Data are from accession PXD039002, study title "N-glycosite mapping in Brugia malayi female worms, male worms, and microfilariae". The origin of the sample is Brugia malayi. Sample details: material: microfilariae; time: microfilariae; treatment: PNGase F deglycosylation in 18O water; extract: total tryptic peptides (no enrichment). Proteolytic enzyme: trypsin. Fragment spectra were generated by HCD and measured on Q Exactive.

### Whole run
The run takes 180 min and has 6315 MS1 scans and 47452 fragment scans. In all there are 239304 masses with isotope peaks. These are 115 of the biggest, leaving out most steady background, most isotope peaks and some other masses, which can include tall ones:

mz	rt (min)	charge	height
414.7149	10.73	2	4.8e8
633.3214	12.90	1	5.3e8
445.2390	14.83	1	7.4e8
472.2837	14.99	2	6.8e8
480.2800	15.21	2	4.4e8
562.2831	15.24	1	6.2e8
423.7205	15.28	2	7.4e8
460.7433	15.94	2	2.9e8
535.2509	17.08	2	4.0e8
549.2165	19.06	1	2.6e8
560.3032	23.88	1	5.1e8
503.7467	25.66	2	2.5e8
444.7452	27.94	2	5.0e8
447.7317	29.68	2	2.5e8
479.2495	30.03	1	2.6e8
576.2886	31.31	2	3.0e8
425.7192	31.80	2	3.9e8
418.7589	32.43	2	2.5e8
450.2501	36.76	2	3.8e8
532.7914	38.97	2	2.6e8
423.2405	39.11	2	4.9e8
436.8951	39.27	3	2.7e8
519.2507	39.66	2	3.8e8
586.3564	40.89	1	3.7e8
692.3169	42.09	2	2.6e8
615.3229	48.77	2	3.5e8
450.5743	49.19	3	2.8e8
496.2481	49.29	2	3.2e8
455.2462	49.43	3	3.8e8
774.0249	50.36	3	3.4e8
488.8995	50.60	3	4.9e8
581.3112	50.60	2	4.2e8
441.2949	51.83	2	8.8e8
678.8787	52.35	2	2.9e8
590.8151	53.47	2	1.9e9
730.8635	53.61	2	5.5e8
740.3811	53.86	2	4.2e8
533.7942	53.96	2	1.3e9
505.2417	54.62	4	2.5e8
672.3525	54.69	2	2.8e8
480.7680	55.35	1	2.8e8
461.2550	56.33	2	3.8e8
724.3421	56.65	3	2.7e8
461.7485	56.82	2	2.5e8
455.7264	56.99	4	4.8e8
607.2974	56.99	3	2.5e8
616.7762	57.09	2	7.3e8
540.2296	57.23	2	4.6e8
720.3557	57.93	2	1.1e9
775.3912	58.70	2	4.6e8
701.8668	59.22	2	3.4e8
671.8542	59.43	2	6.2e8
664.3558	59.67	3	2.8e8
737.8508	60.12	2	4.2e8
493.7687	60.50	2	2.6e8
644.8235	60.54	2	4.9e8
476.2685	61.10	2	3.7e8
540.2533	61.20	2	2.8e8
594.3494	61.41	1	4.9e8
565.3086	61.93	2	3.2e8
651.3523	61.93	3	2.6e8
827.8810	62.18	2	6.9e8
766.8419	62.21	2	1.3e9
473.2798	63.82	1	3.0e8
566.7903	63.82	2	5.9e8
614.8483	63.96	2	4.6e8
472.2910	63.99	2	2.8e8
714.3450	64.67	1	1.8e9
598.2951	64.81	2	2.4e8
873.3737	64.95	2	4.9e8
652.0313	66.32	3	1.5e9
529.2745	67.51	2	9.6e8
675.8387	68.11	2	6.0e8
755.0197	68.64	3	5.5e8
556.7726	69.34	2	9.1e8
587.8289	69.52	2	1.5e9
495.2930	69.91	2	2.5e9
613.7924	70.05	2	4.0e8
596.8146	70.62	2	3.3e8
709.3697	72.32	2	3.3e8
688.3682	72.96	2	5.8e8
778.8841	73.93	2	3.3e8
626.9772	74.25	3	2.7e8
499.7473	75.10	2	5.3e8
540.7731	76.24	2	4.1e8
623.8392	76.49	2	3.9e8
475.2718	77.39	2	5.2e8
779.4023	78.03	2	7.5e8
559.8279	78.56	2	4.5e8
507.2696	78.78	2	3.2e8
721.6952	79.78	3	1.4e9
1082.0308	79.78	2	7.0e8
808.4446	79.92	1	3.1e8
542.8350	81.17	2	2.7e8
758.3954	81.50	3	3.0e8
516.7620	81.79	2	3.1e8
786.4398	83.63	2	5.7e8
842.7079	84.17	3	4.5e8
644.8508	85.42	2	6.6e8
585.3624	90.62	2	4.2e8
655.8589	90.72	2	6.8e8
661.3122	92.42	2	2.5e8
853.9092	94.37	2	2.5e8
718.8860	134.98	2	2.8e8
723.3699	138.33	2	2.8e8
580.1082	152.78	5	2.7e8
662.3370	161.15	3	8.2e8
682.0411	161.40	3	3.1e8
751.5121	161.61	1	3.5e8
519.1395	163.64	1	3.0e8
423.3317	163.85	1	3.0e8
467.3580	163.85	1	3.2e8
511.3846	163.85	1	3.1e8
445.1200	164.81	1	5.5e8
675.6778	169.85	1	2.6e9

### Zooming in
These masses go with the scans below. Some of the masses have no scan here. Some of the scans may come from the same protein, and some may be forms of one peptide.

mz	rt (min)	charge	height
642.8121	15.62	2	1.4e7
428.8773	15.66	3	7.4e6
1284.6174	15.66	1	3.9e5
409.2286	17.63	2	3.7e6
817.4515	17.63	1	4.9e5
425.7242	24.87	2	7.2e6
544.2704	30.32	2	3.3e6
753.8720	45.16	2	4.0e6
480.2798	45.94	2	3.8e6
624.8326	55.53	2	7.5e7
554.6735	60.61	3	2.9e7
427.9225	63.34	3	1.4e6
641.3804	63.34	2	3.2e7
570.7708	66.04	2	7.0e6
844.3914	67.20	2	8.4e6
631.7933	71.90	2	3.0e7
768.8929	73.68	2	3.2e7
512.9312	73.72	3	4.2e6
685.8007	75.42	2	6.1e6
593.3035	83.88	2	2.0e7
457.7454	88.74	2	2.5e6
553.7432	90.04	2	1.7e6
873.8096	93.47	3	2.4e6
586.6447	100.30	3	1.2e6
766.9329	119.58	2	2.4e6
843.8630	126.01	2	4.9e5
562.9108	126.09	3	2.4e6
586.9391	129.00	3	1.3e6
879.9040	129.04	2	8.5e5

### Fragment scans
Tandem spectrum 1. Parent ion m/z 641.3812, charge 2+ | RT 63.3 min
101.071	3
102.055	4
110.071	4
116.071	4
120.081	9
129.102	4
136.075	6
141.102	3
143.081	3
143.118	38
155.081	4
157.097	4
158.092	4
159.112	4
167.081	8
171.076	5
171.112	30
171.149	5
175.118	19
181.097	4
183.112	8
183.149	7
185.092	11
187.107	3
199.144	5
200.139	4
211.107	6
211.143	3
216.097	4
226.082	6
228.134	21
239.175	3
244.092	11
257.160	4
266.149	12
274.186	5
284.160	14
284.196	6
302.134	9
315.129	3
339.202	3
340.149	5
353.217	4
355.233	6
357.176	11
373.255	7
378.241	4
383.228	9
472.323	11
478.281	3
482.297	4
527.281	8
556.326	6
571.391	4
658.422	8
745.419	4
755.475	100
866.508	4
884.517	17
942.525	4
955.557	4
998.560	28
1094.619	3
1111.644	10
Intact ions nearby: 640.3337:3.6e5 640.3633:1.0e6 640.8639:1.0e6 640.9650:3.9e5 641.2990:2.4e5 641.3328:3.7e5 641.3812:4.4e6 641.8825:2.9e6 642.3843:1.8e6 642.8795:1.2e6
Fragment ions: [(175.12, "y1 +R"), (274.19, "y2 +V"), (373.26, "y3 +V"), (472.32, "y4 +V"), (571.39, "y5 +V"), (658.42, "y6 +S"), (755.48, "y7 +P"), (378.24, "y7++"), (884.52, "y8 +E"), (998.56, "y9 +N"), (1111.64, "y10 +L"), (556.33, "y10++"), (171.11, "b2 +AV"), (284.20, "b3 +L"), (527.28, "b5 +NE"), (158.09, "y1-NH3"), (257.16, "y2-NH3"), (866.51, "y8-H2O"), (1094.62, "y10-NH3"), (143.12, "a2"), (157.10, "int(PS-CO)"), (159.11, "int(SV-CO)"), (167.08, "int(PS-H2O)"), (171.15, "int(VV-CO)"), (185.09, "int(PS)"), (187.11, "int(SV)"), (199.14, "int(VV)"), (200.14, "int(LN-CO)"), (216.10, "int(NE-CO)"), (226.08, "int(NE-H2O)"), (228.13, "int(LN)"), (244.09, "int(NE)"), (266.15, "int(PSV-H2O)"), (284.16, "int(PSV)"), (357.18, "int(LNE)"), (383.23, "int(PSVV)"), (482.30, "int(PSVVV)"), (102.06, "immonium E")]
Best match: AVLNEPSVVVVR, probability 0.99
Protein: Bm10770 (Bm10770, A0A0H5SAT5)

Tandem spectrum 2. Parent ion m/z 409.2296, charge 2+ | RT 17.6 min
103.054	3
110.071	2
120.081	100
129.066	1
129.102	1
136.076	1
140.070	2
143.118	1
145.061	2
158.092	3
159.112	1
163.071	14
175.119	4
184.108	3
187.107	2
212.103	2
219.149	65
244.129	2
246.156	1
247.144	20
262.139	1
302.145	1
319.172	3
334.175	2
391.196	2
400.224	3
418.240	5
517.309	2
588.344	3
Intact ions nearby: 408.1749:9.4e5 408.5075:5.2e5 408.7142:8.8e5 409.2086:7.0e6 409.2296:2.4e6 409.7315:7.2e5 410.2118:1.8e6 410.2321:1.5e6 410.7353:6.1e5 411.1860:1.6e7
Fragment ions: [(175.12, "y1 +R"), (319.17, "y3 +GS"), (418.24, "y4 +V"), (517.31, "y5 +V"), (588.34, "y6 +A"), (158.09, "y1-NH3"), (302.15, "y3-NH3"), (212.10, "b2-H2O")]
Best match: QTAVVGSR, probability 0.90
Protein: Bm10770 (Bm10770, A0A0H5SAT5)

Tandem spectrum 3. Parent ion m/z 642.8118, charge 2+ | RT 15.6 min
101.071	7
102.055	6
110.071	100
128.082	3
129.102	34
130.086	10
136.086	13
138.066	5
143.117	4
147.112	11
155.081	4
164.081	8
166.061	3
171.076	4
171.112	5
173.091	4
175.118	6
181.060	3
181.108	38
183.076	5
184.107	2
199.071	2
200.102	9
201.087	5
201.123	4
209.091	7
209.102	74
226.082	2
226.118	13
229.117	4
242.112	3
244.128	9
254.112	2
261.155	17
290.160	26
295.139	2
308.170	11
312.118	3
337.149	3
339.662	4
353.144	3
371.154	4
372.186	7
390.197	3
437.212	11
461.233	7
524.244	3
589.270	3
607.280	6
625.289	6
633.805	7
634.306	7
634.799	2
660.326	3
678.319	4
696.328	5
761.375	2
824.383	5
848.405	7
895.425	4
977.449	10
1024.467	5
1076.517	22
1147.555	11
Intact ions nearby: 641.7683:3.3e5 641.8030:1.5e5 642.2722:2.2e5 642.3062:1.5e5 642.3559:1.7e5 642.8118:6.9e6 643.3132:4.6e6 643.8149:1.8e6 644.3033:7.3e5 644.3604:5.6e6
Fragment ions: [(147.11, "y1 +K"), (261.16, "y2 +N"), (390.20, "y3 +E"), (461.23, "y4 +A"), (660.33, "y6 +AQ"), (761.38, "y7 +T"), (848.41, "y8 +S"), (977.45, "y9 +E"), (1076.52, "y10 +V"), (1147.56, "y11 +A"), (209.10, "b2 +HA"), (308.17, "b3 +V"), (437.21, "b4 +E"), (524.24, "b5 +S"), (625.29, "b6 +T"), (696.33, "b7 +A"), (824.38, "b8 +Q"), (895.43, "b9 +A"), (1024.47, "b10 +E"), (129.10, "y1-H2O"), (130.09, "y1-NH3"), (244.13, "y2-NH3"), (372.19, "y3-H2O"), (290.16, "b3-H2O"), (607.28, "b6-H2O"), (678.32, "b7-H2O"), (339.66, "b7-H2O++"), (181.11, "a2"), (633.81, "parent-H2O++"), (143.12, "int(AV-CO)"), (155.08, "int(TA-H2O)"), (171.11, "int(AV)"), (173.09, "int(TA)"), (183.08, "int(AE-H2O)"), (200.10, "int(AQ)"), (201.09, "int(AE)"), (201.12, "int(VE-CO)"), (229.12, "int(VE)"), (101.07, "immonium Q"), (102.06, "immonium E"), (110.07, "immonium H"), (634.31, "parent-H2O++ M+1")]
Best match: HAVESTAQAENK, probability 0.99
Protein: H(+)-transporting two-sector ATPase (bma-vha-13, A0A0J9XZN0)

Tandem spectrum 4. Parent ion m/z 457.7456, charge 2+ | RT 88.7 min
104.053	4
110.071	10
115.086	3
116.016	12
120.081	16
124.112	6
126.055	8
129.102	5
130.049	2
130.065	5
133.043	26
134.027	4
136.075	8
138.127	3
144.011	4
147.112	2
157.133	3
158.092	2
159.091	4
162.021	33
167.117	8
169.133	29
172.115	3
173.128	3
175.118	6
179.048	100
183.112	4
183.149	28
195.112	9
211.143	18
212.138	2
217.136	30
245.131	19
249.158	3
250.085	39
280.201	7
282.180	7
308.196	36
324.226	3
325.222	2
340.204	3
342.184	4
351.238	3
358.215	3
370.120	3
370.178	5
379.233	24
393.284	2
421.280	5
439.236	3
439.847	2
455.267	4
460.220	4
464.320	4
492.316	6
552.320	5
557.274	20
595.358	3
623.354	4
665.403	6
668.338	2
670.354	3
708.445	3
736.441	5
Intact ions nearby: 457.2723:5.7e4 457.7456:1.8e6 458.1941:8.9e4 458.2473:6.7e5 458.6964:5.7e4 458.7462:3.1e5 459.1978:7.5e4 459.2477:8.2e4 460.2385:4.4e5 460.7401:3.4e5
Fragment ions: [(179.05, "y1 +C(cam)"), (250.09, "y2 +A"), (460.22, "y4 +PI"), (557.27, "y5 +P"), (670.35, "y6 +L"), (245.13, "b2 +IM"), (358.22, "b3 +L"), (455.27, "b4 +P"), (552.32, "b5 +P"), (665.40, "b6 +I"), (736.44, "b7 +A"), (340.20, "b3-H2O"), (217.14, "a2"), (708.45, "a7"), (282.18, "int(PIA)"), (308.20, "int(LPP)"), (342.18, "int(MLP)"), (379.23, "int(PPIA)"), (421.28, "int(LPPI)"), (439.24, "int(MLPP)"), (104.05, "immonium M"), (133.04, "immonium C(cam)")]
Best match: IMLPPIAC(cam), probability 0.99
Protein: H(+)-transporting two-sector ATPase (bma-vha-13, A0A0J9XZN0)

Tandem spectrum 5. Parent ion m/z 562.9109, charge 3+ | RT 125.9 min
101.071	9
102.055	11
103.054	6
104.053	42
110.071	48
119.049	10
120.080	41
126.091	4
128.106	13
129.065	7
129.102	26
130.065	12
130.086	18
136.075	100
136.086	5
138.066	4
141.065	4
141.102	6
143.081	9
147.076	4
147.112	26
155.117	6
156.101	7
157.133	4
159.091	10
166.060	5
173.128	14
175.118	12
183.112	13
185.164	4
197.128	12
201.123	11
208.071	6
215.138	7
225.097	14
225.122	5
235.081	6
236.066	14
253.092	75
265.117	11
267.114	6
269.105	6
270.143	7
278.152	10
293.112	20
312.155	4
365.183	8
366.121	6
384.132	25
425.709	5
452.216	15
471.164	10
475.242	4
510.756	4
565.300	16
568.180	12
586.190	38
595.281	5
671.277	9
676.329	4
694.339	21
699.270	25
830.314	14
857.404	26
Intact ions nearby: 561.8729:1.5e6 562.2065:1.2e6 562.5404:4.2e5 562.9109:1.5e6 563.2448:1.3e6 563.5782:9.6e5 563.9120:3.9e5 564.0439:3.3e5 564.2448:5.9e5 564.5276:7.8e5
Fragment ions: [(147.11, "y1 +K"), (278.15, "y2 +M"), (365.18, "y3 +S"), (452.22, "y4 +S"), (565.30, "y5 +L"), (694.34, "y6 +E"), (857.40, "y7 +Y"), (253.09, "b2 +DH"), (384.13, "b3 +M"), (471.16, "b4 +S"), (586.19, "b5 +D"), (699.27, "b6 +I"), (830.31, "b7 +M"), (129.10, "y1-H2O"), (130.09, "y1-NH3"), (676.33, "y6-H2O"), (235.08, "b2-H2O"), (366.12, "b3-H2O"), (568.18, "b5-H2O"), (225.10, "a2"), (671.28, "a6"), (173.13, "int(LS-CO)"), (183.11, "int(LS-H2O)"), (201.12, "int(LS)"), (265.12, "int(YE-CO)"), (269.11, "int(HM)"), (293.11, "int(YE)"), (102.06, "immonium E"), (104.05, "immonium M"), (110.07, "immonium H"), (136.08, "immonium Y")]
Best match: DHMSDIMYELSSMK, probability 0.99
Protein: H(+)-transporting two-sector ATPase (bma-vha-13, A0A0J9XZN0)

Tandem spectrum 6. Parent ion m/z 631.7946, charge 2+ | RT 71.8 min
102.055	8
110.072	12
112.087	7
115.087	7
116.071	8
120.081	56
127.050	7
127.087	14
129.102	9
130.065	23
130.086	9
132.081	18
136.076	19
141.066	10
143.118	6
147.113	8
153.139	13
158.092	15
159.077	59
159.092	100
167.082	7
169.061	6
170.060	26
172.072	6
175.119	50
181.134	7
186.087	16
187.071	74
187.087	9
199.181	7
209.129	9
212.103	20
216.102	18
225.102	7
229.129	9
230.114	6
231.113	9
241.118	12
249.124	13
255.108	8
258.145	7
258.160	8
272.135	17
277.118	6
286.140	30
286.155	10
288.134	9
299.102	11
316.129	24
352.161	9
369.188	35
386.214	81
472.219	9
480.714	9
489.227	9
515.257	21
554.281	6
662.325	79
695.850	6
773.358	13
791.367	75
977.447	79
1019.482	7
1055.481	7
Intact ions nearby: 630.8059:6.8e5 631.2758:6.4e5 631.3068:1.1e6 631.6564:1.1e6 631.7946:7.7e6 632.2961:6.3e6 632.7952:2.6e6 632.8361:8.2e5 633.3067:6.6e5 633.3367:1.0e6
Fragment ions: [(175.12, "y1 +R"), (386.21, "y3 +PN"), (515.26, "y4 +E"), (662.33, "y5 +F"), (791.37, "y6 +E"), (977.45, "y7 +W"), (489.23, "y7++"), (187.07, "b2 +DA"), (286.14, "b3 +V"), (472.22, "b4 +W"), (158.09, "y1-NH3"), (272.14, "y2-NH3"), (369.19, "y3-NH3"), (773.36, "y6-H2O"), (480.71, "y7-NH3++"), (169.06, "b2-H2O"), (159.08, "a2"), (258.15, "a3"), (212.10, "int(PN)"), (249.12, "int(EF-CO)"), (258.16, "int(VW-CO)"), (277.12, "int(EF)"), (286.16, "int(VW)"), (288.13, "int(WE-CO)"), (316.13, "int(WE)"), (102.06, "immonium E"), (112.09, "immonium R-NH3"), (120.08, "immonium F"), (159.09, "immonium W")]
Best match: DAVWEFEPNR, probability 0.99
Protein: H(+)-transporting two-sector ATPase (bma-vha-13, A0A0J9XZN0)

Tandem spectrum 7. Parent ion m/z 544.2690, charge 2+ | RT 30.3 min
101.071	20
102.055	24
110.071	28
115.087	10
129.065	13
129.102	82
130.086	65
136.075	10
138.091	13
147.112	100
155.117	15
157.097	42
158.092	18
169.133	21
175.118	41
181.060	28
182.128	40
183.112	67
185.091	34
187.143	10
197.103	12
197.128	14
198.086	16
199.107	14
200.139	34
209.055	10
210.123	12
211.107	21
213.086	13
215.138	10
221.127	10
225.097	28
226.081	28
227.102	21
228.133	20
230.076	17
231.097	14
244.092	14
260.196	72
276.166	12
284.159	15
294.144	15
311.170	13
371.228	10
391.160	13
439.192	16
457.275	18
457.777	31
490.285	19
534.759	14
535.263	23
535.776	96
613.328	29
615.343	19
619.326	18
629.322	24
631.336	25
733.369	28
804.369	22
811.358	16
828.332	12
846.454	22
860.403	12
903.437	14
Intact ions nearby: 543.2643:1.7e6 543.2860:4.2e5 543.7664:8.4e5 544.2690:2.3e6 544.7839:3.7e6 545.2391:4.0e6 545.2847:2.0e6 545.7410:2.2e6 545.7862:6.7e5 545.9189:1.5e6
Fragment ions: [(147.11, "y1 +K"), (260.20, "y2 +I"), (804.37, "y7"), (903.44, "y8 +V"), (185.09, "b2 +SP"), (284.16, "b3 +V"), (828.33, "b8"), (129.10, "y1-H2O"), (130.09, "y1-NH3"), (157.10, "a2"), (535.26, "parent-H2O++"), (311.17, "int(PVN)"), (102.06, "immonium E")]
Best match: SPVNDEADIK, probability 0.90
Protein: BMA-RPN-6.1 (bma-rpn-6.1, A0A0J9Y1C9)
Further peaks fit a co-eluting peptide: QNLNETEIK/2 at m/z 544.78, with y4 490.29, y5 619.33, y6 733.37, y7 846.45

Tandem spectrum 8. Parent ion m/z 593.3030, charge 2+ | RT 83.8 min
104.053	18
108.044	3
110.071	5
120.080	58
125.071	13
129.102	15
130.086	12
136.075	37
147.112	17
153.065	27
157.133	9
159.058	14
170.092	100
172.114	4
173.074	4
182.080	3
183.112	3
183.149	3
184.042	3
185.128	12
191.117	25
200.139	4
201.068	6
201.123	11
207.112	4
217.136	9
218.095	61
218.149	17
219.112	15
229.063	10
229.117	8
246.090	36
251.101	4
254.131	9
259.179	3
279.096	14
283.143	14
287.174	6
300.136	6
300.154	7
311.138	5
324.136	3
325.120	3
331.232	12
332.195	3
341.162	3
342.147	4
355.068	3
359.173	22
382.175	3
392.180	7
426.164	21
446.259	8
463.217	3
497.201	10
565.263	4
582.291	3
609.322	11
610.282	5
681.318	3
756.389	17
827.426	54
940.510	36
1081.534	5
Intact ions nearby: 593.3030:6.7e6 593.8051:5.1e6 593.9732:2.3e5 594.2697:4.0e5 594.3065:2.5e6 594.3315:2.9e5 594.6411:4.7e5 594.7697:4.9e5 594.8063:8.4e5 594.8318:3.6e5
Fragment ions: [(147.11, "y1 +K"), (218.15, "y2 +A"), (331.23, "y3 +L"), (446.26, "y4 +D"), (609.32, "y5 +Y"), (756.39, "y6 +F"), (827.43, "y7 +A"), (940.51, "y8 +I"), (246.09, "b2 +NM"), (359.17, "b3 +I"), (129.10, "y1-H2O"), (130.09, "y1-NH3"), (200.14, "y2-H2O"), (201.12, "y2-NH3"), (229.06, "b2-NH3"), (341.16, "b3-H2O"), (342.15, "b3-NH3"), (218.10, "a2"), (157.13, "int(IA-CO)"), (185.13, "int(IA)"), (191.12, "int(AF-CO)"), (219.11, "int(AF)"), (229.12, "int(DL)"), (251.10, "int(YD-CO)"), (279.10, "int(YD)"), (283.14, "int(FY-CO)"), (300.15, "int(DLA)"), (311.14, "int(FY)"), (332.20, "int(IAF)"), (382.18, "int(AFY)"), (392.18, "int(YDL)"), (426.16, "int(FYD)"), (463.22, "int(YDLA)"), (497.20, "int(AFYD)"), (104.05, "immonium M"), (120.08, "immonium F"), (136.08, "immonium Y")]
Best match: NMIAFYDLAK, probability 0.99
Protein: H(+)-transporting two-sector ATPase (bma-vha-13, A0A0J9XZN0)

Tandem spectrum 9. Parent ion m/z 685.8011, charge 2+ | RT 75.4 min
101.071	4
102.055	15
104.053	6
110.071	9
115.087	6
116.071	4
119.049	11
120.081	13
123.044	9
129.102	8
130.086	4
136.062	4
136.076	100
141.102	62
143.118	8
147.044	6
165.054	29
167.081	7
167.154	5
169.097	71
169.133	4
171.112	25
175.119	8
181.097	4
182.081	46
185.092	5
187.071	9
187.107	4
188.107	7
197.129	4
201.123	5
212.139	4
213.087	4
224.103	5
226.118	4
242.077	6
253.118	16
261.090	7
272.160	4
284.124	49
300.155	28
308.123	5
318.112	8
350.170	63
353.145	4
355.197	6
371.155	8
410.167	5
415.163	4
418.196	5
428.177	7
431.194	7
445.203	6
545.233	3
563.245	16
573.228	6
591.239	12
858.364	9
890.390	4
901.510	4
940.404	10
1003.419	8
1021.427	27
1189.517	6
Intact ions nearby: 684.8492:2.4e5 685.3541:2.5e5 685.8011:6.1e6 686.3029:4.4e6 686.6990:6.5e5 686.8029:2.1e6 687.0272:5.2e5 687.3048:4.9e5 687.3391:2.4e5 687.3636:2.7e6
Fragment ions: [(182.08, "y1 +Y"), (253.12, "y2 +A"), (350.17, "y3 +P"), (940.40, "y9"), (171.11, "b2 +LG"), (300.16, "b3 +E"), (431.19, "b4 +M"), (858.36, "b9"), (1021.43, "b10 +Y"), (1189.52, "b12 +PA"), (1003.42, "b10-H2O"), (143.12, "a2"), (272.16, "a3"), (141.10, "int(PA-CO)"), (169.10, "int(PA)"), (187.07, "int(GE)"), (261.09, "int(EM)"), (284.12, "int(PAD)"), (308.12, "int(SGY)"), (318.11, "int(GEM)"), (371.16, "int(PADS)"), (415.16, "int(GEMP)"), (428.18, "int(PADSG)"), (591.24, "int(PADSGY)"), (102.06, "immonium E"), (104.05, "immonium M"), (136.08, "immonium Y")]
Best match: LGEMPADSGYPAY, probability 0.99
Protein: H(+)-transporting two-sector ATPase (bma-vha-13, A0A0J9XZN0)

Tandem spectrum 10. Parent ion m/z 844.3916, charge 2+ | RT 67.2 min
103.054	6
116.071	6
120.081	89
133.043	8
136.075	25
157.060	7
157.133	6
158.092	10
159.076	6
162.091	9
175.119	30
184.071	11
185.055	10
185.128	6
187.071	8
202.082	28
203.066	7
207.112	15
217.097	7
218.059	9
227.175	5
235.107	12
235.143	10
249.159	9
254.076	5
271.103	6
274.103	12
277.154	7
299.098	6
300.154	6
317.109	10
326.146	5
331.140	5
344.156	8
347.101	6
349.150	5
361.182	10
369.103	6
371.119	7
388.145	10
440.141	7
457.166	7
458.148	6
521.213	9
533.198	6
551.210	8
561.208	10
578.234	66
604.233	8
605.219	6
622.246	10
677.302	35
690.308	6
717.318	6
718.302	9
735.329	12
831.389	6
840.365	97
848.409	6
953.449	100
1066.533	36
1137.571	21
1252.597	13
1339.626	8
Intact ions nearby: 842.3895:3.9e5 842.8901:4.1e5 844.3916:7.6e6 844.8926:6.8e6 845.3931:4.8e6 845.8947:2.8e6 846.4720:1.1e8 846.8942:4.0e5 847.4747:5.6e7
Fragment ions: [(175.12, "y1 +R"), (361.18, "y3 +GE"), (521.21, "y4 +C(cam)"), (578.23, "y5 +G"), (677.30, "y6 +V"), (840.37, "y7 +Y"), (953.45, "y8 +I"), (1066.53, "y9 +I"), (1137.57, "y10 +A"), (1252.60, "y11 +D"), (1339.63, "y12 +S"), (235.11, "b2 +FS"), (349.15, "b3 +N"), (551.21, "b5 +SD"), (622.25, "b6 +A"), (735.33, "b7 +I"), (848.41, "b8 +I"), (158.09, "y1-NH3"), (344.16, "y3-NH3"), (561.21, "y5-NH3"), (217.10, "b2-H2O"), (331.14, "b3-H2O"), (533.20, "b5-H2O"), (604.23, "b6-H2O"), (605.22, "b6-NH3"), (717.32, "b7-H2O"), (718.30, "b7-NH3"), (831.39, "b8-NH3"), (207.11, "a2"), (157.13, "int(AI-CO)"), (159.08, "int(DA-CO)"), (184.07, "int(SN-H2O)"), (185.06, "int(SD-H2O)"), (185.13, "int(AI)"), (187.07, "int(DA)"), (202.08, "int(SN)"), (203.07, "int(SD)"), (218.06, "int(GC(cam))"), (227.18, "int(II)"), (249.16, "int(IY-CO)"), (274.10, "int(SDA)"), (277.15, "int(IY)"), (299.10, "int(NSD-H2O)"), (300.15, "int(DAI)"), (317.11, "int(NSD)"), (347.10, "int(C(cam)GE)"), (388.15, "int(NSDA)"), (120.08, "immonium F"), (133.04, "immonium C(cam)"), (136.08, "immonium Y")]
Best match: FSNSDAIIYVGC(cam)GER, probability 0.99
Protein: H(+)-transporting two-sector ATPase (bma-vha-13, A0A0J9XZN0)

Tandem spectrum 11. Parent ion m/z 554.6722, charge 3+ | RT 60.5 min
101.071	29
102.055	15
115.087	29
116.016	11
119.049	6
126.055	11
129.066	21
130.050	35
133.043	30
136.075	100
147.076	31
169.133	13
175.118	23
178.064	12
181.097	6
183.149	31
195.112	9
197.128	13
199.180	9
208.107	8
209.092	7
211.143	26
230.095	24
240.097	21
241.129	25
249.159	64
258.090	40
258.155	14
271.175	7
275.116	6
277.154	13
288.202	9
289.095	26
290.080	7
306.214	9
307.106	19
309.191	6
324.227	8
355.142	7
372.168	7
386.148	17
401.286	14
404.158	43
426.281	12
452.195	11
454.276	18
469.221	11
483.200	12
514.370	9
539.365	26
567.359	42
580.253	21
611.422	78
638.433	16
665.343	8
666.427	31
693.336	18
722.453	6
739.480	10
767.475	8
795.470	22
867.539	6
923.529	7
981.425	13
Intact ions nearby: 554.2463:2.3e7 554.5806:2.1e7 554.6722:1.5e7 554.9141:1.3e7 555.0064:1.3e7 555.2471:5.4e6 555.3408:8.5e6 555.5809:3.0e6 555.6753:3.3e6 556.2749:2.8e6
Fragment ions: [(175.12, "y1 +R"), (288.20, "y2 +I"), (401.29, "y3 +I"), (514.37, "y4 +I"), (611.42, "y5 +P"), (306.21, "y5++"), (739.48, "y6 +Q"), (867.54, "y7 +Q"), (258.16, "b2 +TR"), (454.28, "b4 +PV"), (567.36, "b5 +I"), (666.43, "b6 +V"), (795.47, "b7 +E"), (923.53, "b8 +Q"), (271.18, "y2-NH3"), (722.45, "y6-NH3"), (241.13, "b2-NH3"), (426.28, "a4"), (539.37, "a5"), (638.43, "a6"), (767.48, "a7"), (324.23, "int(PII)"), (101.07, "immonium Q"), (102.06, "immonium E")]
Best match: TRPVIVEQQPIIIR, probability 0.99
Protein: Bm10770 (Bm10770, A0A0H5SAT5)

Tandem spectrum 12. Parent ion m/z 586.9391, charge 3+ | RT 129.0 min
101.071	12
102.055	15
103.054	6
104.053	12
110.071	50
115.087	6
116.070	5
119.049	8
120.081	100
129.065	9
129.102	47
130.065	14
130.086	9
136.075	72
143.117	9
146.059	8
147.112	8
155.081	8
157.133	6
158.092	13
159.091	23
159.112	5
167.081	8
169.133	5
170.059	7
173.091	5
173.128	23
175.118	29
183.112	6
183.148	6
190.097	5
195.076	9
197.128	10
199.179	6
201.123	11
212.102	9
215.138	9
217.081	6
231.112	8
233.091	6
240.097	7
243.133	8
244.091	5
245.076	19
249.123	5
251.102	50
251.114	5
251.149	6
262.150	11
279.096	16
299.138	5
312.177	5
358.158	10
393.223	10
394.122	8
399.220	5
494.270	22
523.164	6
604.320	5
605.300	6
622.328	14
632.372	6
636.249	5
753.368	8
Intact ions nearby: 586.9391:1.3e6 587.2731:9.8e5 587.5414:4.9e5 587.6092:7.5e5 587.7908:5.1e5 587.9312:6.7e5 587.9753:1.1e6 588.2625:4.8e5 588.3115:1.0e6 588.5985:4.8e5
Fragment ions: [(175.12, "y1 +R"), (393.22, "y3 +AF"), (494.27, "y4 +T"), (622.33, "y5 +Q"), (753.37, "y6 +M"), (279.10, "b2 +DY"), (394.12, "b3 +D"), (523.16, "b4 +E"), (636.25, "b5 +L"), (158.09, "y1-NH3"), (604.32, "y5-H2O"), (605.30, "y5-NH3"), (251.10, "a2"), (155.08, "int(TA-H2O)"), (173.09, "int(TA)"), (215.14, "int(EL-CO)"), (217.08, "int(DE-CO)"), (243.13, "int(EL)"), (245.08, "int(DE)"), (358.16, "int(DEL)"), (101.07, "immonium Q"), (102.06, "immonium E"), (104.05, "immonium M"), (120.08, "immonium F"), (136.08, "immonium Y")]
Best match: DYDELLEQMQTAFR, probability 0.99
Protein: H(+)-transporting two-sector ATPase (bma-vha-13, A0A0J9XZN0)

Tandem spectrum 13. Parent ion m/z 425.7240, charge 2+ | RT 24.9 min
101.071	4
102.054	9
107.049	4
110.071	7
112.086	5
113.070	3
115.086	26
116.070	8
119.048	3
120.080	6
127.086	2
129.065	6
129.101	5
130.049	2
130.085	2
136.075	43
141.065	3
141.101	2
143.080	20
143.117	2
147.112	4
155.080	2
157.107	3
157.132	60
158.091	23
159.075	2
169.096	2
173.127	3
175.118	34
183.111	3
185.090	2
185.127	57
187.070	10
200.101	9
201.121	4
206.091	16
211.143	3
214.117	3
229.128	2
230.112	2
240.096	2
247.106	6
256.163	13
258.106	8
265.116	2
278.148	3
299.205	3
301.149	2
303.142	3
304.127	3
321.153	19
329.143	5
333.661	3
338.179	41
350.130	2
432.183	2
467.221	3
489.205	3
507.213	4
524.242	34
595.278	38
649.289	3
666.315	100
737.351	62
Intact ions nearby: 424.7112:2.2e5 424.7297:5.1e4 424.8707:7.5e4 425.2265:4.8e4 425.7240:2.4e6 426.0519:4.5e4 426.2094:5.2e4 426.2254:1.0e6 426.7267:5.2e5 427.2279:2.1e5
Fragment ions: [(175.12, "y1 +R"), (338.18, "y2 +Y"), (467.22, "y3 +E"), (524.24, "y4 +G"), (595.28, "y5 +A"), (666.32, "y6 +A"), (333.66, "y6++"), (737.35, "y7 +A"), (185.13, "b2 +IA"), (256.16, "b3 +A"), (157.11, "y1-H2O"), (158.09, "y1-NH3"), (321.15, "y2-NH3"), (507.21, "y4-NH3"), (649.29, "y6-NH3"), (157.13, "a2"), (101.07, "int(AG-CO)"), (115.09, "int(AA-CO)"), (129.07, "int(AG)"), (143.08, "int(AA)"), (159.08, "int(GE-CO)"), (187.07, "int(GE)"), (200.10, "int(AAG)"), (214.12, "int(AAA)"), (240.10, "int(AGE-H2O)"), (258.11, "int(AGE)"), (329.14, "int(AAGE)"), (350.13, "int(GEY)"), (102.05, "immonium E"), (112.09, "immonium R-NH3"), (136.08, "immonium Y")]
Best match: IAAAGEYR, probability 0.99
Protein: H(+)-transporting two-sector ATPase (bma-vha-13, A0A0J9XZN0)

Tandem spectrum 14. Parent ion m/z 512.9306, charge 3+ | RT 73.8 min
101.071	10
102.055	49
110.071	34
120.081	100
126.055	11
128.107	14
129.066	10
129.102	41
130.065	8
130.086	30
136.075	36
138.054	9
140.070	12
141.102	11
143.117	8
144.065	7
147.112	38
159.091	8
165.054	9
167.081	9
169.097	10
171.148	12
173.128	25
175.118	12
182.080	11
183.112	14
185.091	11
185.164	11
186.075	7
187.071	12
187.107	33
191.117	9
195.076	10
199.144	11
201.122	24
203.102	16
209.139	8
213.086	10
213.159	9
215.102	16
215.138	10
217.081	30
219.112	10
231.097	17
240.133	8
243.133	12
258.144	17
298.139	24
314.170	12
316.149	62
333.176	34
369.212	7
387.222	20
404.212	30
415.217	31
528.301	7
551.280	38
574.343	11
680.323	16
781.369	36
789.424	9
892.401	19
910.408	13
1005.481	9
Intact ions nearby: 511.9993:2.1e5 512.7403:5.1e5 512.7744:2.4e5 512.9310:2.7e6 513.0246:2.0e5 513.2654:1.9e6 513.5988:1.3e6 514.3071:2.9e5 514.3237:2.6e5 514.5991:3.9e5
Fragment ions: [(147.11, "y1 +K"), (333.18, "y3 +GE"), (404.21, "y4 +A"), (551.28, "y5 +F"), (680.32, "y6 +E"), (781.37, "y7 +T"), (910.41, "y8 +E"), (201.12, "b2 +VT"), (316.15, "b3 +D"), (415.22, "b4 +V"), (129.10, "y1-H2O"), (130.09, "y1-NH3"), (258.14, "y2-H2O"), (892.40, "y8-H2O"), (1005.48, "y9-H2O"), (183.11, "b2-H2O"), (298.14, "b3-H2O"), (173.13, "a2"), (387.22, "a4"), (101.07, "int(AG-CO)"), (129.07, "int(AG)"), (171.15, "int(VV-CO)"), (185.16, "int(VL-CO)"), (187.07, "int(GE)"), (187.11, "int(DV-CO)"), (191.12, "int(FA-CO)"), (199.14, "int(VV)"), (203.10, "int(ET-CO)"), (213.09, "int(ET-H2O)"), (213.16, "int(VL)"), (215.10, "int(DV)"), (215.14, "int(LE-CO)"), (217.08, "int(TD)"), (219.11, "int(FA)"), (231.10, "int(ET)"), (243.13, "int(LE)"), (314.17, "int(DVV)"), (102.06, "immonium E"), (120.08, "immonium F")]
Best match: VTDVVLETEFAGEK, probability 0.99
Protein: H(+)-transporting two-sector ATPase (bma-vha-13, A0A0J9XZN0)

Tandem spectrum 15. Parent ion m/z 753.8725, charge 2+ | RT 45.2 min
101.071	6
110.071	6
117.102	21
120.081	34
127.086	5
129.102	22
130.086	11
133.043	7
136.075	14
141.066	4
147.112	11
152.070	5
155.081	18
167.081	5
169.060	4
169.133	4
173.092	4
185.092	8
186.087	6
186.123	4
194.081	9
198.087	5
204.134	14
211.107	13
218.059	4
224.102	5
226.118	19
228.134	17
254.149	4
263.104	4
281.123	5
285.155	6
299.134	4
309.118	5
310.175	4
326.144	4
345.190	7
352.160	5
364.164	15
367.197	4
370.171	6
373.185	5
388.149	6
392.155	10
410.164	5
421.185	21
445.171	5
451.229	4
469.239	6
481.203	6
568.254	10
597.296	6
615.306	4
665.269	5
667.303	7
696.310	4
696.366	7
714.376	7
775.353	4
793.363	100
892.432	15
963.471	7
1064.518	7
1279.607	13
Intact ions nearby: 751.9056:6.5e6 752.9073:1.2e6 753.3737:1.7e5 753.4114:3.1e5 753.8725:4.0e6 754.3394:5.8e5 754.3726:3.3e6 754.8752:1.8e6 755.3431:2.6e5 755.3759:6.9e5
Fragment ions: [(147.11, "y1 +K"), (204.13, "y2 +G"), (364.16, "y3 +C(cam)"), (421.19, "y4 +G"), (568.25, "y5 +F"), (696.31, "y7 +GA"), (793.36, "y8 +P"), (892.43, "y9 +V"), (963.47, "y10 +A"), (1064.52, "y11 +T"), (1279.61, "y14 +GGT"), (228.13, "b2 +VQ"), (285.16, "b3 +G"), (615.31, "b7"), (714.38, "b8 +V"), (129.10, "y1-H2O"), (130.09, "y1-NH3"), (186.12, "y2-H2O"), (211.11, "b2-NH3"), (597.30, "b7-H2O"), (696.37, "b8-H2O"), (127.09, "int(PG-CO)"), (155.08, "int(PG)"), (173.09, "int(TA)"), (186.09, "int(QG)"), (218.06, "int(GC(cam))"), (226.12, "int(PGA)"), (254.15, "int(VPG)"), (373.19, "int(PGAF)"), (101.07, "immonium Q"), (120.08, "immonium F"), (133.04, "immonium C(cam)")]
Best match: VQGGTTAVPGAFGC(cam)GK, probability 0.99
Protein: H(+)-transporting two-sector ATPase (bma-vha-13, A0A0J9XZN0)

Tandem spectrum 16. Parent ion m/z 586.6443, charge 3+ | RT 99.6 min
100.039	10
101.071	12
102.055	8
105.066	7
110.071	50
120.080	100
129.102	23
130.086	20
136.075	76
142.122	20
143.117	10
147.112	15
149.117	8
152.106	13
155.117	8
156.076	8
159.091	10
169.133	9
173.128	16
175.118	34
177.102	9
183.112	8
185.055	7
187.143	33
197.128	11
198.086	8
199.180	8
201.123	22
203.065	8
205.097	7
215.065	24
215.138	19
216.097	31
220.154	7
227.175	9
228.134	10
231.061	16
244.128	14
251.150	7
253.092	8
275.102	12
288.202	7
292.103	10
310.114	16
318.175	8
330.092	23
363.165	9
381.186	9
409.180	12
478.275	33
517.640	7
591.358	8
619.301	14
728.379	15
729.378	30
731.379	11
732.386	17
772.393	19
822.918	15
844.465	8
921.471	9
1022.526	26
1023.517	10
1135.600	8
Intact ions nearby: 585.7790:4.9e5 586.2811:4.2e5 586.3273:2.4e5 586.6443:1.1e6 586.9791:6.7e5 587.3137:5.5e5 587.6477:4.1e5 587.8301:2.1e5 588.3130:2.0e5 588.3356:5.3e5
Fragment ions: [(175.12, "y1 +R"), (478.28, "y4 +GFV"), (591.36, "y5 +I"), (921.47, "y9"), (1022.53, "y10 +T"), (1135.60, "y11 +I"), (772.39, "y15++"), (822.92, "y16++ +T"), (215.14, "b2 +LT"), (197.13, "b2-H2O"), (187.14, "a2"), (198.09, "int(TGG-H2O)"), (216.10, "int(TGG)"), (310.11, "int(GDH)"), (409.18, "int(VGDH)"), (110.07, "immonium H"), (120.08, "immonium F")]
Best match: LTVGDHITGGDTIGFVR, probability 0.99
Protein: H(+)-transporting two-sector ATPase (bma-vha-13, A0A0J9XZN0)

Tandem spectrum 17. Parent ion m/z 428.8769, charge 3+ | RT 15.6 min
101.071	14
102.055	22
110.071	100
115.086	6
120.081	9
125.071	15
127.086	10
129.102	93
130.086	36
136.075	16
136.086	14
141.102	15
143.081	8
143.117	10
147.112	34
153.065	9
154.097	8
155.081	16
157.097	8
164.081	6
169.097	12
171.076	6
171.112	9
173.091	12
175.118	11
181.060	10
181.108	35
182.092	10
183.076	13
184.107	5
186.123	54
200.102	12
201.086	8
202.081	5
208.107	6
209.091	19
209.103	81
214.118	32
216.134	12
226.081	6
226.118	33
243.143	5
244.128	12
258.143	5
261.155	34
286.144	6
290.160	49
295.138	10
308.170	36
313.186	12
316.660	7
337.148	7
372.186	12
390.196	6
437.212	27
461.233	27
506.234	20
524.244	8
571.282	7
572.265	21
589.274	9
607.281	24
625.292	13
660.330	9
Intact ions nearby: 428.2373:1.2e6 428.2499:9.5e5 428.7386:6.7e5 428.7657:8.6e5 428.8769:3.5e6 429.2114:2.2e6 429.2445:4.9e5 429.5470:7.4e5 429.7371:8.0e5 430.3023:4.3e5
The same neutral mass as scan 3, in a different charge state and at about the same time. Shared peaks include that scan's b4, b5, b6, y1, y2, y3, y4 and y6.
Fragment ions: [(147.11, "y1 +K"), (261.16, "y2 +N"), (390.20, "y3 +E"), (461.23, "y4 +A"), (660.33, "y6 +AQ"), (209.10, "b2 +HA"), (308.17, "b3 +V"), (437.21, "b4 +E"), (524.24, "b5 +S"), (625.29, "b6 +T"), (129.10, "y1-H2O"), (130.09, "y1-NH3"), (243.14, "y2-H2O"), (244.13, "y2-NH3"), (372.19, "y3-H2O"), (571.28, "y5-H2O"), (572.27, "y5-NH3"), (286.14, "y5-H2O++"), (290.16, "b3-H2O"), (506.23, "b5-H2O"), (607.28, "b6-H2O"), (181.11, "a2"), (143.12, "int(AV-CO)"), (155.08, "int(TA-H2O)"), (171.11, "int(AV)"), (173.09, "int(TA)"), (183.08, "int(AE-H2O)"), (200.10, "int(AQ)"), (201.09, "int(AE)"), (101.07, "immonium Q"), (102.06, "immonium E"), (110.07, "immonium H")]
Best match: HAVESTAQAENK, probability 0.99
Protein: H(+)-transporting two-sector ATPase (bma-vha-13, A0A0J9XZN0)

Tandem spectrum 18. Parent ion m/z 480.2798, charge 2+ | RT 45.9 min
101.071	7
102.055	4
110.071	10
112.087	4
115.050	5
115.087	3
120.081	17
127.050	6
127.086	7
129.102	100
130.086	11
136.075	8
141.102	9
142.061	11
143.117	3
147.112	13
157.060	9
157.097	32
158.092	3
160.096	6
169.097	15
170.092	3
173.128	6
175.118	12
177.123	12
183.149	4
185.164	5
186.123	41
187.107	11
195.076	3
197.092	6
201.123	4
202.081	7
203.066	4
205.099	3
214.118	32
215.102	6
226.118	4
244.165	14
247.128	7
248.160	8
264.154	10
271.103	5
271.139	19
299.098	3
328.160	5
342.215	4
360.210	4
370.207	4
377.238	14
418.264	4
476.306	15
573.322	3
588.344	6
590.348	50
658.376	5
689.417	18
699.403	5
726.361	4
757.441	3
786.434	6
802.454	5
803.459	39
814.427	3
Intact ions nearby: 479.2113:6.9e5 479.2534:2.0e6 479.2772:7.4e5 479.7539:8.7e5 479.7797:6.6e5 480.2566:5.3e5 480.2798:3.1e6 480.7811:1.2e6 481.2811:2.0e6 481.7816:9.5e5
Fragment ions: no assignments
Best match: unknown

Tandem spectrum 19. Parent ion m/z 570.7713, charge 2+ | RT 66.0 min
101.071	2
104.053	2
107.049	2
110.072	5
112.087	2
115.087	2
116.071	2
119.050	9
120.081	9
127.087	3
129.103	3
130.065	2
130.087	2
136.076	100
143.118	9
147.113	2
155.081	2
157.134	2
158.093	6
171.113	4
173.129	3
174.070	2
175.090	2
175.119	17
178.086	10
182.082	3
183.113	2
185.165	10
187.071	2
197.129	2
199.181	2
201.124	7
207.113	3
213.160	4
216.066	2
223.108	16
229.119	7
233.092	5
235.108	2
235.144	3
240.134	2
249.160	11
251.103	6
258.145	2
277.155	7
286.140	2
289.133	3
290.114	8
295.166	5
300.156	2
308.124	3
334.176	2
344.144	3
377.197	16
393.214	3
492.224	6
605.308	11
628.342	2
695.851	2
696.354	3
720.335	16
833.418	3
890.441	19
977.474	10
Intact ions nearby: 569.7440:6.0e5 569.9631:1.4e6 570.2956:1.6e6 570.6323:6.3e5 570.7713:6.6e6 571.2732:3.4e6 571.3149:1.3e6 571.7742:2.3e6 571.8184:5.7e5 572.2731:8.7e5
Fragment ions: [(175.12, "y1 +R"), (377.20, "y3 +AM"), (492.22, "y4 +D"), (605.31, "y5 +L"), (720.34, "y6 +D"), (833.42, "y7 +L"), (890.44, "y8 +G"), (977.47, "y9 +S"), (251.10, "b2 +YS"), (308.12, "b3 +G"), (158.09, "y1-NH3"), (289.13, "y2-NH3"), (233.09, "b2-H2O"), (290.11, "b3-H2O"), (223.11, "a2"), (143.12, "int(GL-CO)"), (171.11, "int(GL)"), (187.07, "int(DA)"), (201.12, "int(LD-CO)"), (229.12, "int(LD)"), (240.13, "int(SGL-H2O)"), (258.15, "int(SGL)"), (286.14, "int(GLD)"), (300.16, "int(LDA)"), (344.14, "int(DLD)"), (104.05, "immonium M"), (112.09, "immonium R-NH3"), (136.08, "immonium Y")]
Best match: YSGLDLDAMR, probability 0.99
Protein: BMA-RPN-6.1 (bma-rpn-6.1, A0A0J9Y1C9)

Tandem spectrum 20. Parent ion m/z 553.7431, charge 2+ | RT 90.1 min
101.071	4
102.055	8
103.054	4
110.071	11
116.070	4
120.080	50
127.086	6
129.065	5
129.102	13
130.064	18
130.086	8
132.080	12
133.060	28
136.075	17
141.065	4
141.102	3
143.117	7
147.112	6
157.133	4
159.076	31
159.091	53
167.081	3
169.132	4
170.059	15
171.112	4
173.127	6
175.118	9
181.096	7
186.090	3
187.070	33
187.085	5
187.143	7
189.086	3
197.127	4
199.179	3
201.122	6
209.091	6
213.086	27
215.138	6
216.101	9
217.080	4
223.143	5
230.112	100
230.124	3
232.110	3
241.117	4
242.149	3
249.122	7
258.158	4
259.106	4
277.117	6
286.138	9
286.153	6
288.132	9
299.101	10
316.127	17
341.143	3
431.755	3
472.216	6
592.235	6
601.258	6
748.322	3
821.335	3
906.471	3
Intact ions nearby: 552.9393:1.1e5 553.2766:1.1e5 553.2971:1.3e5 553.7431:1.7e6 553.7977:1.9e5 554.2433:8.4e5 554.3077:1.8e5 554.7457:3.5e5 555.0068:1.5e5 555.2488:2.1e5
Against scan 6, the neutral mass is about 156.10 Da lighter. Shared peaks include that scan's b2, b3 and b4. Moved by the same mass: that scan's y3 to 230.11 (y2 here), y7 to 821.34 (y6 here).
Fragment ions: [(133.06, "y1 +N"), (230.11, "y2 +P"), (821.34, "y6"), (187.07, "b2 +DA"), (286.14, "b3 +V"), (472.22, "b4 +W"), (601.26, "b5 +E"), (748.32, "b6 +F"), (213.09, "y2-NH3"), (341.14, "y3-H2O"), (159.08, "a2"), (143.12, "int(AV-CO)"), (171.11, "int(AV)"), (249.12, "int(EF-CO)"), (258.16, "int(VW-CO)"), (259.11, "int(EF-H2O)"), (277.12, "int(EF)"), (286.15, "int(VW)"), (288.13, "int(WE-CO)"), (316.13, "int(WE)"), (592.24, "int(WEFE)"), (102.06, "immonium E"), (120.08, "immonium F"), (159.09, "immonium W")]
Best match: DAVWEFEPN, probability 0.99
Protein: H(+)-transporting two-sector ATPase (bma-vha-13, A0A0J9XZN0)

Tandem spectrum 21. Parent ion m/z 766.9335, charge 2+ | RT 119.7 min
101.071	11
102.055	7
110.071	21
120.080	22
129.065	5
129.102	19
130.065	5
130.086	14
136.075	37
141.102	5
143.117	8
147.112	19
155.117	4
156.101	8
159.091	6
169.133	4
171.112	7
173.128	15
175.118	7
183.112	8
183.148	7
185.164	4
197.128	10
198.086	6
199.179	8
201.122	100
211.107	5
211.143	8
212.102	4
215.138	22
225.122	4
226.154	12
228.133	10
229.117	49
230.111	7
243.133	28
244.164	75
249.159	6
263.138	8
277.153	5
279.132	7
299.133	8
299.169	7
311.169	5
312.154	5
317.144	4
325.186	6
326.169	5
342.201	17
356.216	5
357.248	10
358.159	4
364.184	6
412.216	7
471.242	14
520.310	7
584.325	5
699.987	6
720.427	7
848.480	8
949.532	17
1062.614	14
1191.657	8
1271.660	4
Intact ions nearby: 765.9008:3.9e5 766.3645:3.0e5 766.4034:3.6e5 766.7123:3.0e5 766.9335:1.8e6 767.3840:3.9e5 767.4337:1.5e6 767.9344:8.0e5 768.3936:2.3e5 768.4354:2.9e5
Fragment ions: [(147.11, "y1 +K"), (244.16, "y2 +P"), (357.25, "y3 +I"), (520.31, "y4 +Y"), (720.43, "y6 +SI"), (848.48, "y7 +Q"), (949.53, "y8 +T"), (1062.61, "y9 +L"), (1191.66, "y10 +E"), (229.12, "b2 +DI"), (342.20, "b3 +L"), (471.24, "b4 +E"), (584.33, "b5 +L"), (129.10, "y1-H2O"), (130.09, "y1-NH3"), (226.15, "y2-H2O"), (211.11, "b2-H2O"), (201.12, "a2"), (183.15, "int(IP-CO)"), (197.13, "int(LT-H2O)"), (211.14, "int(IP)"), (212.10, "int(TQ-H2O)"), (215.14, "int(LT)"), (225.12, "int(LE-H2O)"), (230.11, "int(TQ)"), (243.13, "int(LE)"), (249.16, "int(IY-CO)"), (277.15, "int(IY)"), (299.13, "int(TQS-H2O)"), (317.14, "int(TQS)"), (356.22, "int(ILE)"), (364.18, "int(SIY)"), (101.07, "immonium Q"), (102.06, "immonium E"), (136.08, "immonium Y")]
Best match: DILELTQSIYIPK, probability 0.99
Protein: H(+)-transporting two-sector ATPase (bma-vha-13, A0A0J9XZN0)

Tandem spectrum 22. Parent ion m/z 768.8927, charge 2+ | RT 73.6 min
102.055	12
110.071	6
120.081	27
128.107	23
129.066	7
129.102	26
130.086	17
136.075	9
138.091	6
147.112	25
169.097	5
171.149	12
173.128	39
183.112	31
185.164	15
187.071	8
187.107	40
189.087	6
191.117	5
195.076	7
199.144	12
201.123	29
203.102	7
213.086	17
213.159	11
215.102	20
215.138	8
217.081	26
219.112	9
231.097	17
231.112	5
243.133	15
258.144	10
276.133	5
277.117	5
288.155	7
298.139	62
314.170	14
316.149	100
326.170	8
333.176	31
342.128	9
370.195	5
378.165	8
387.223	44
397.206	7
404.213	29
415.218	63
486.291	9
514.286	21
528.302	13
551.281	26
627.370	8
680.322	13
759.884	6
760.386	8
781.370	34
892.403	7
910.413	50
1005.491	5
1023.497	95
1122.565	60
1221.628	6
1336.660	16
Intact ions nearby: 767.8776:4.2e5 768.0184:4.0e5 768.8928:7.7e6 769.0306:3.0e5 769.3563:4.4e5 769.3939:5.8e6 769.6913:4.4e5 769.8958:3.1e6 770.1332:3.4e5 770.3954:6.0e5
The same neutral mass as scan 14, at another charge and at about the same time. Shared peaks include scan 14's b4, y1, y3, y4, y5, y6, y7 and y8.
Fragment ions: [(147.11, "y1 +K"), (333.18, "y3 +GE"), (404.21, "y4 +A"), (551.28, "y5 +F"), (680.32, "y6 +E"), (781.37, "y7 +T"), (910.41, "y8 +E"), (1023.50, "y9 +L"), (1122.57, "y10 +V"), (1221.63, "y11 +V"), (1336.66, "y12 +D"), (201.12, "b2 +VT"), (316.15, "b3 +D"), (415.22, "b4 +V"), (514.29, "b5 +V"), (627.37, "b6 +L"), (129.10, "y1-H2O"), (130.09, "y1-NH3"), (258.14, "y2-H2O"), (892.40, "y8-H2O"), (1005.49, "y9-H2O"), (183.11, "b2-H2O"), (298.14, "b3-H2O"), (397.21, "b4-H2O"), (173.13, "a2"), (288.16, "a3"), (387.22, "a4"), (486.29, "a5"), (759.88, "parent-H2O++"), (129.07, "int(AG)"), (171.15, "int(VV-CO)"), (185.16, "int(VL-CO)"), (187.07, "int(GE)"), (187.11, "int(DV-CO)"), (189.09, "int(TD-CO)"), (191.12, "int(FA-CO)"), (199.14, "int(VV)"), (203.10, "int(ET-CO)"), (213.09, "int(ET-H2O)"), (213.16, "int(VL)"), (215.10, "int(DV)"), (215.14, "int(LE-CO)"), (217.08, "int(TD)"), (219.11, "int(FA)"), (231.10, "int(ET)"), (243.13, "int(LE)"), (276.13, "int(FAG)"), (277.12, "int(EF)"), (314.17, "int(DVV)"), (378.17, "int(TEF)"), (102.06, "immonium E"), (120.08, "immonium F"), (760.39, "parent-H2O++ M+1")]
Best match: VTDVVLETEFAGEK, probability 0.99
Protein: H(+)-transporting two-sector ATPase (bma-vha-13, A0A0J9XZN0)

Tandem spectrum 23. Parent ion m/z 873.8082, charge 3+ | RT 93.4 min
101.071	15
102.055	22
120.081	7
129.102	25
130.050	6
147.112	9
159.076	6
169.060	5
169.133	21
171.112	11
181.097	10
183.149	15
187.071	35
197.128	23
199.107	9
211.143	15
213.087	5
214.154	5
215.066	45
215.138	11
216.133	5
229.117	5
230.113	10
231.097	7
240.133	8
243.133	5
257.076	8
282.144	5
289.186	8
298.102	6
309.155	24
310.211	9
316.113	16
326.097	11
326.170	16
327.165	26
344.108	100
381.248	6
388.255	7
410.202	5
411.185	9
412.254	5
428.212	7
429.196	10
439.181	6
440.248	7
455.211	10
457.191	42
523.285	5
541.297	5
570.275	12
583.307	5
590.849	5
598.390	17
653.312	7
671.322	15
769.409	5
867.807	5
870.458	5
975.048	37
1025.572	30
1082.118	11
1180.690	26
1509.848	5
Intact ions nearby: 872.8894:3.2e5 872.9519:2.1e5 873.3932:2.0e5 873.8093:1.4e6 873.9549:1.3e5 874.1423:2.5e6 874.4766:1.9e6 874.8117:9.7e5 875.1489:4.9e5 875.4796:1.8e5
Fragment ions: no assignments
Best match: unknown

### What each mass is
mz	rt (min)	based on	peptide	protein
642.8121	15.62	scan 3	HAVESTAQAENK	bma-vha-13
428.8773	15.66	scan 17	HAVESTAQAENK	bma-vha-13
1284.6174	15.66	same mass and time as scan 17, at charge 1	HAVESTAQAENK	bma-vha-13
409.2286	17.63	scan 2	QTAVVGSR	Bm10770 (A0A0H5SAT5)
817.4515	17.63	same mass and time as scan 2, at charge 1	QTAVVGSR	Bm10770 (A0A0H5SAT5)
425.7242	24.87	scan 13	IAAAGEYR	bma-vha-13
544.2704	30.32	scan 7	SPVNDEADIK	bma-rpn-6.1
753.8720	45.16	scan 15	VQGGTTAVPGAFGC(cam)GK	bma-vha-13
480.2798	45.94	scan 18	no label	-
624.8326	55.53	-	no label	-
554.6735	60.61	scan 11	TRPVIVEQQPIIIR	Bm10770 (A0A0H5SAT5)
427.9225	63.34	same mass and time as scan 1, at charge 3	AVLNEPSVVVVR	Bm10770 (A0A0H5SAT5)
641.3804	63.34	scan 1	AVLNEPSVVVVR	Bm10770 (A0A0H5SAT5)
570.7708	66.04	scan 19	YSGLDLDAMR	bma-rpn-6.1
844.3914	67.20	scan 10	FSNSDAIIYVGC(cam)GER	bma-vha-13
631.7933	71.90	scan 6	DAVWEFEPNR	bma-vha-13
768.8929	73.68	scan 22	VTDVVLETEFAGEK	bma-vha-13
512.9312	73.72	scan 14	VTDVVLETEFAGEK	bma-vha-13
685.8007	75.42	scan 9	LGEMPADSGYPAY	bma-vha-13
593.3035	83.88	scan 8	NMIAFYDLAK	bma-vha-13
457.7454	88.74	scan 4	IMLPPIAC(cam)	bma-vha-13
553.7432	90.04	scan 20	DAVWEFEPN	bma-vha-13
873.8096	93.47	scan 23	no label	-
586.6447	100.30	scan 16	LTVGDHITGGDTIGFVR	bma-vha-13
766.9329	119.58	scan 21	DILELTQSIYIPK	bma-vha-13
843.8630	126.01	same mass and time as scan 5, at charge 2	DHMSDIMYELSSMK	bma-vha-13
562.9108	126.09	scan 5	DHMSDIMYELSSMK	bma-vha-13
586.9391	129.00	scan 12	DYDELLEQMQTAFR	bma-vha-13
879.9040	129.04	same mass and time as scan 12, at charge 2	DYDELLEQMQTAFR	bma-vha-13

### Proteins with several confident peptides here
- Scans 1, 2 and 11: 3 peptides of Bm10770 (Bm10770, A0A0H5SAT5). These scans cover residues 124-131, 221-234 and 242-253 of its 339 residues.
- Scans 3, 4, 5, 6, 8, 9, 10, 12, 13, 14, 15, 16, 17, 20, 21 and 22: 14 peptides of H(+)-transporting two-sector ATPase (bma-vha-13, A0A0J9XZN0). These scans cover residues 106-118, 128-137, 139-155, 164-171, 177-198, 239-254, 264-278, 363-375, 541-562, 570-583 and 598-611 of its 615 residues.
- Scans 7 and 19: 2 peptides of BMA-RPN-6.1 (bma-rpn-6.1, A0A0J9Y1C9). These scans cover residues 51-60 and 297-306 of its 440 residues.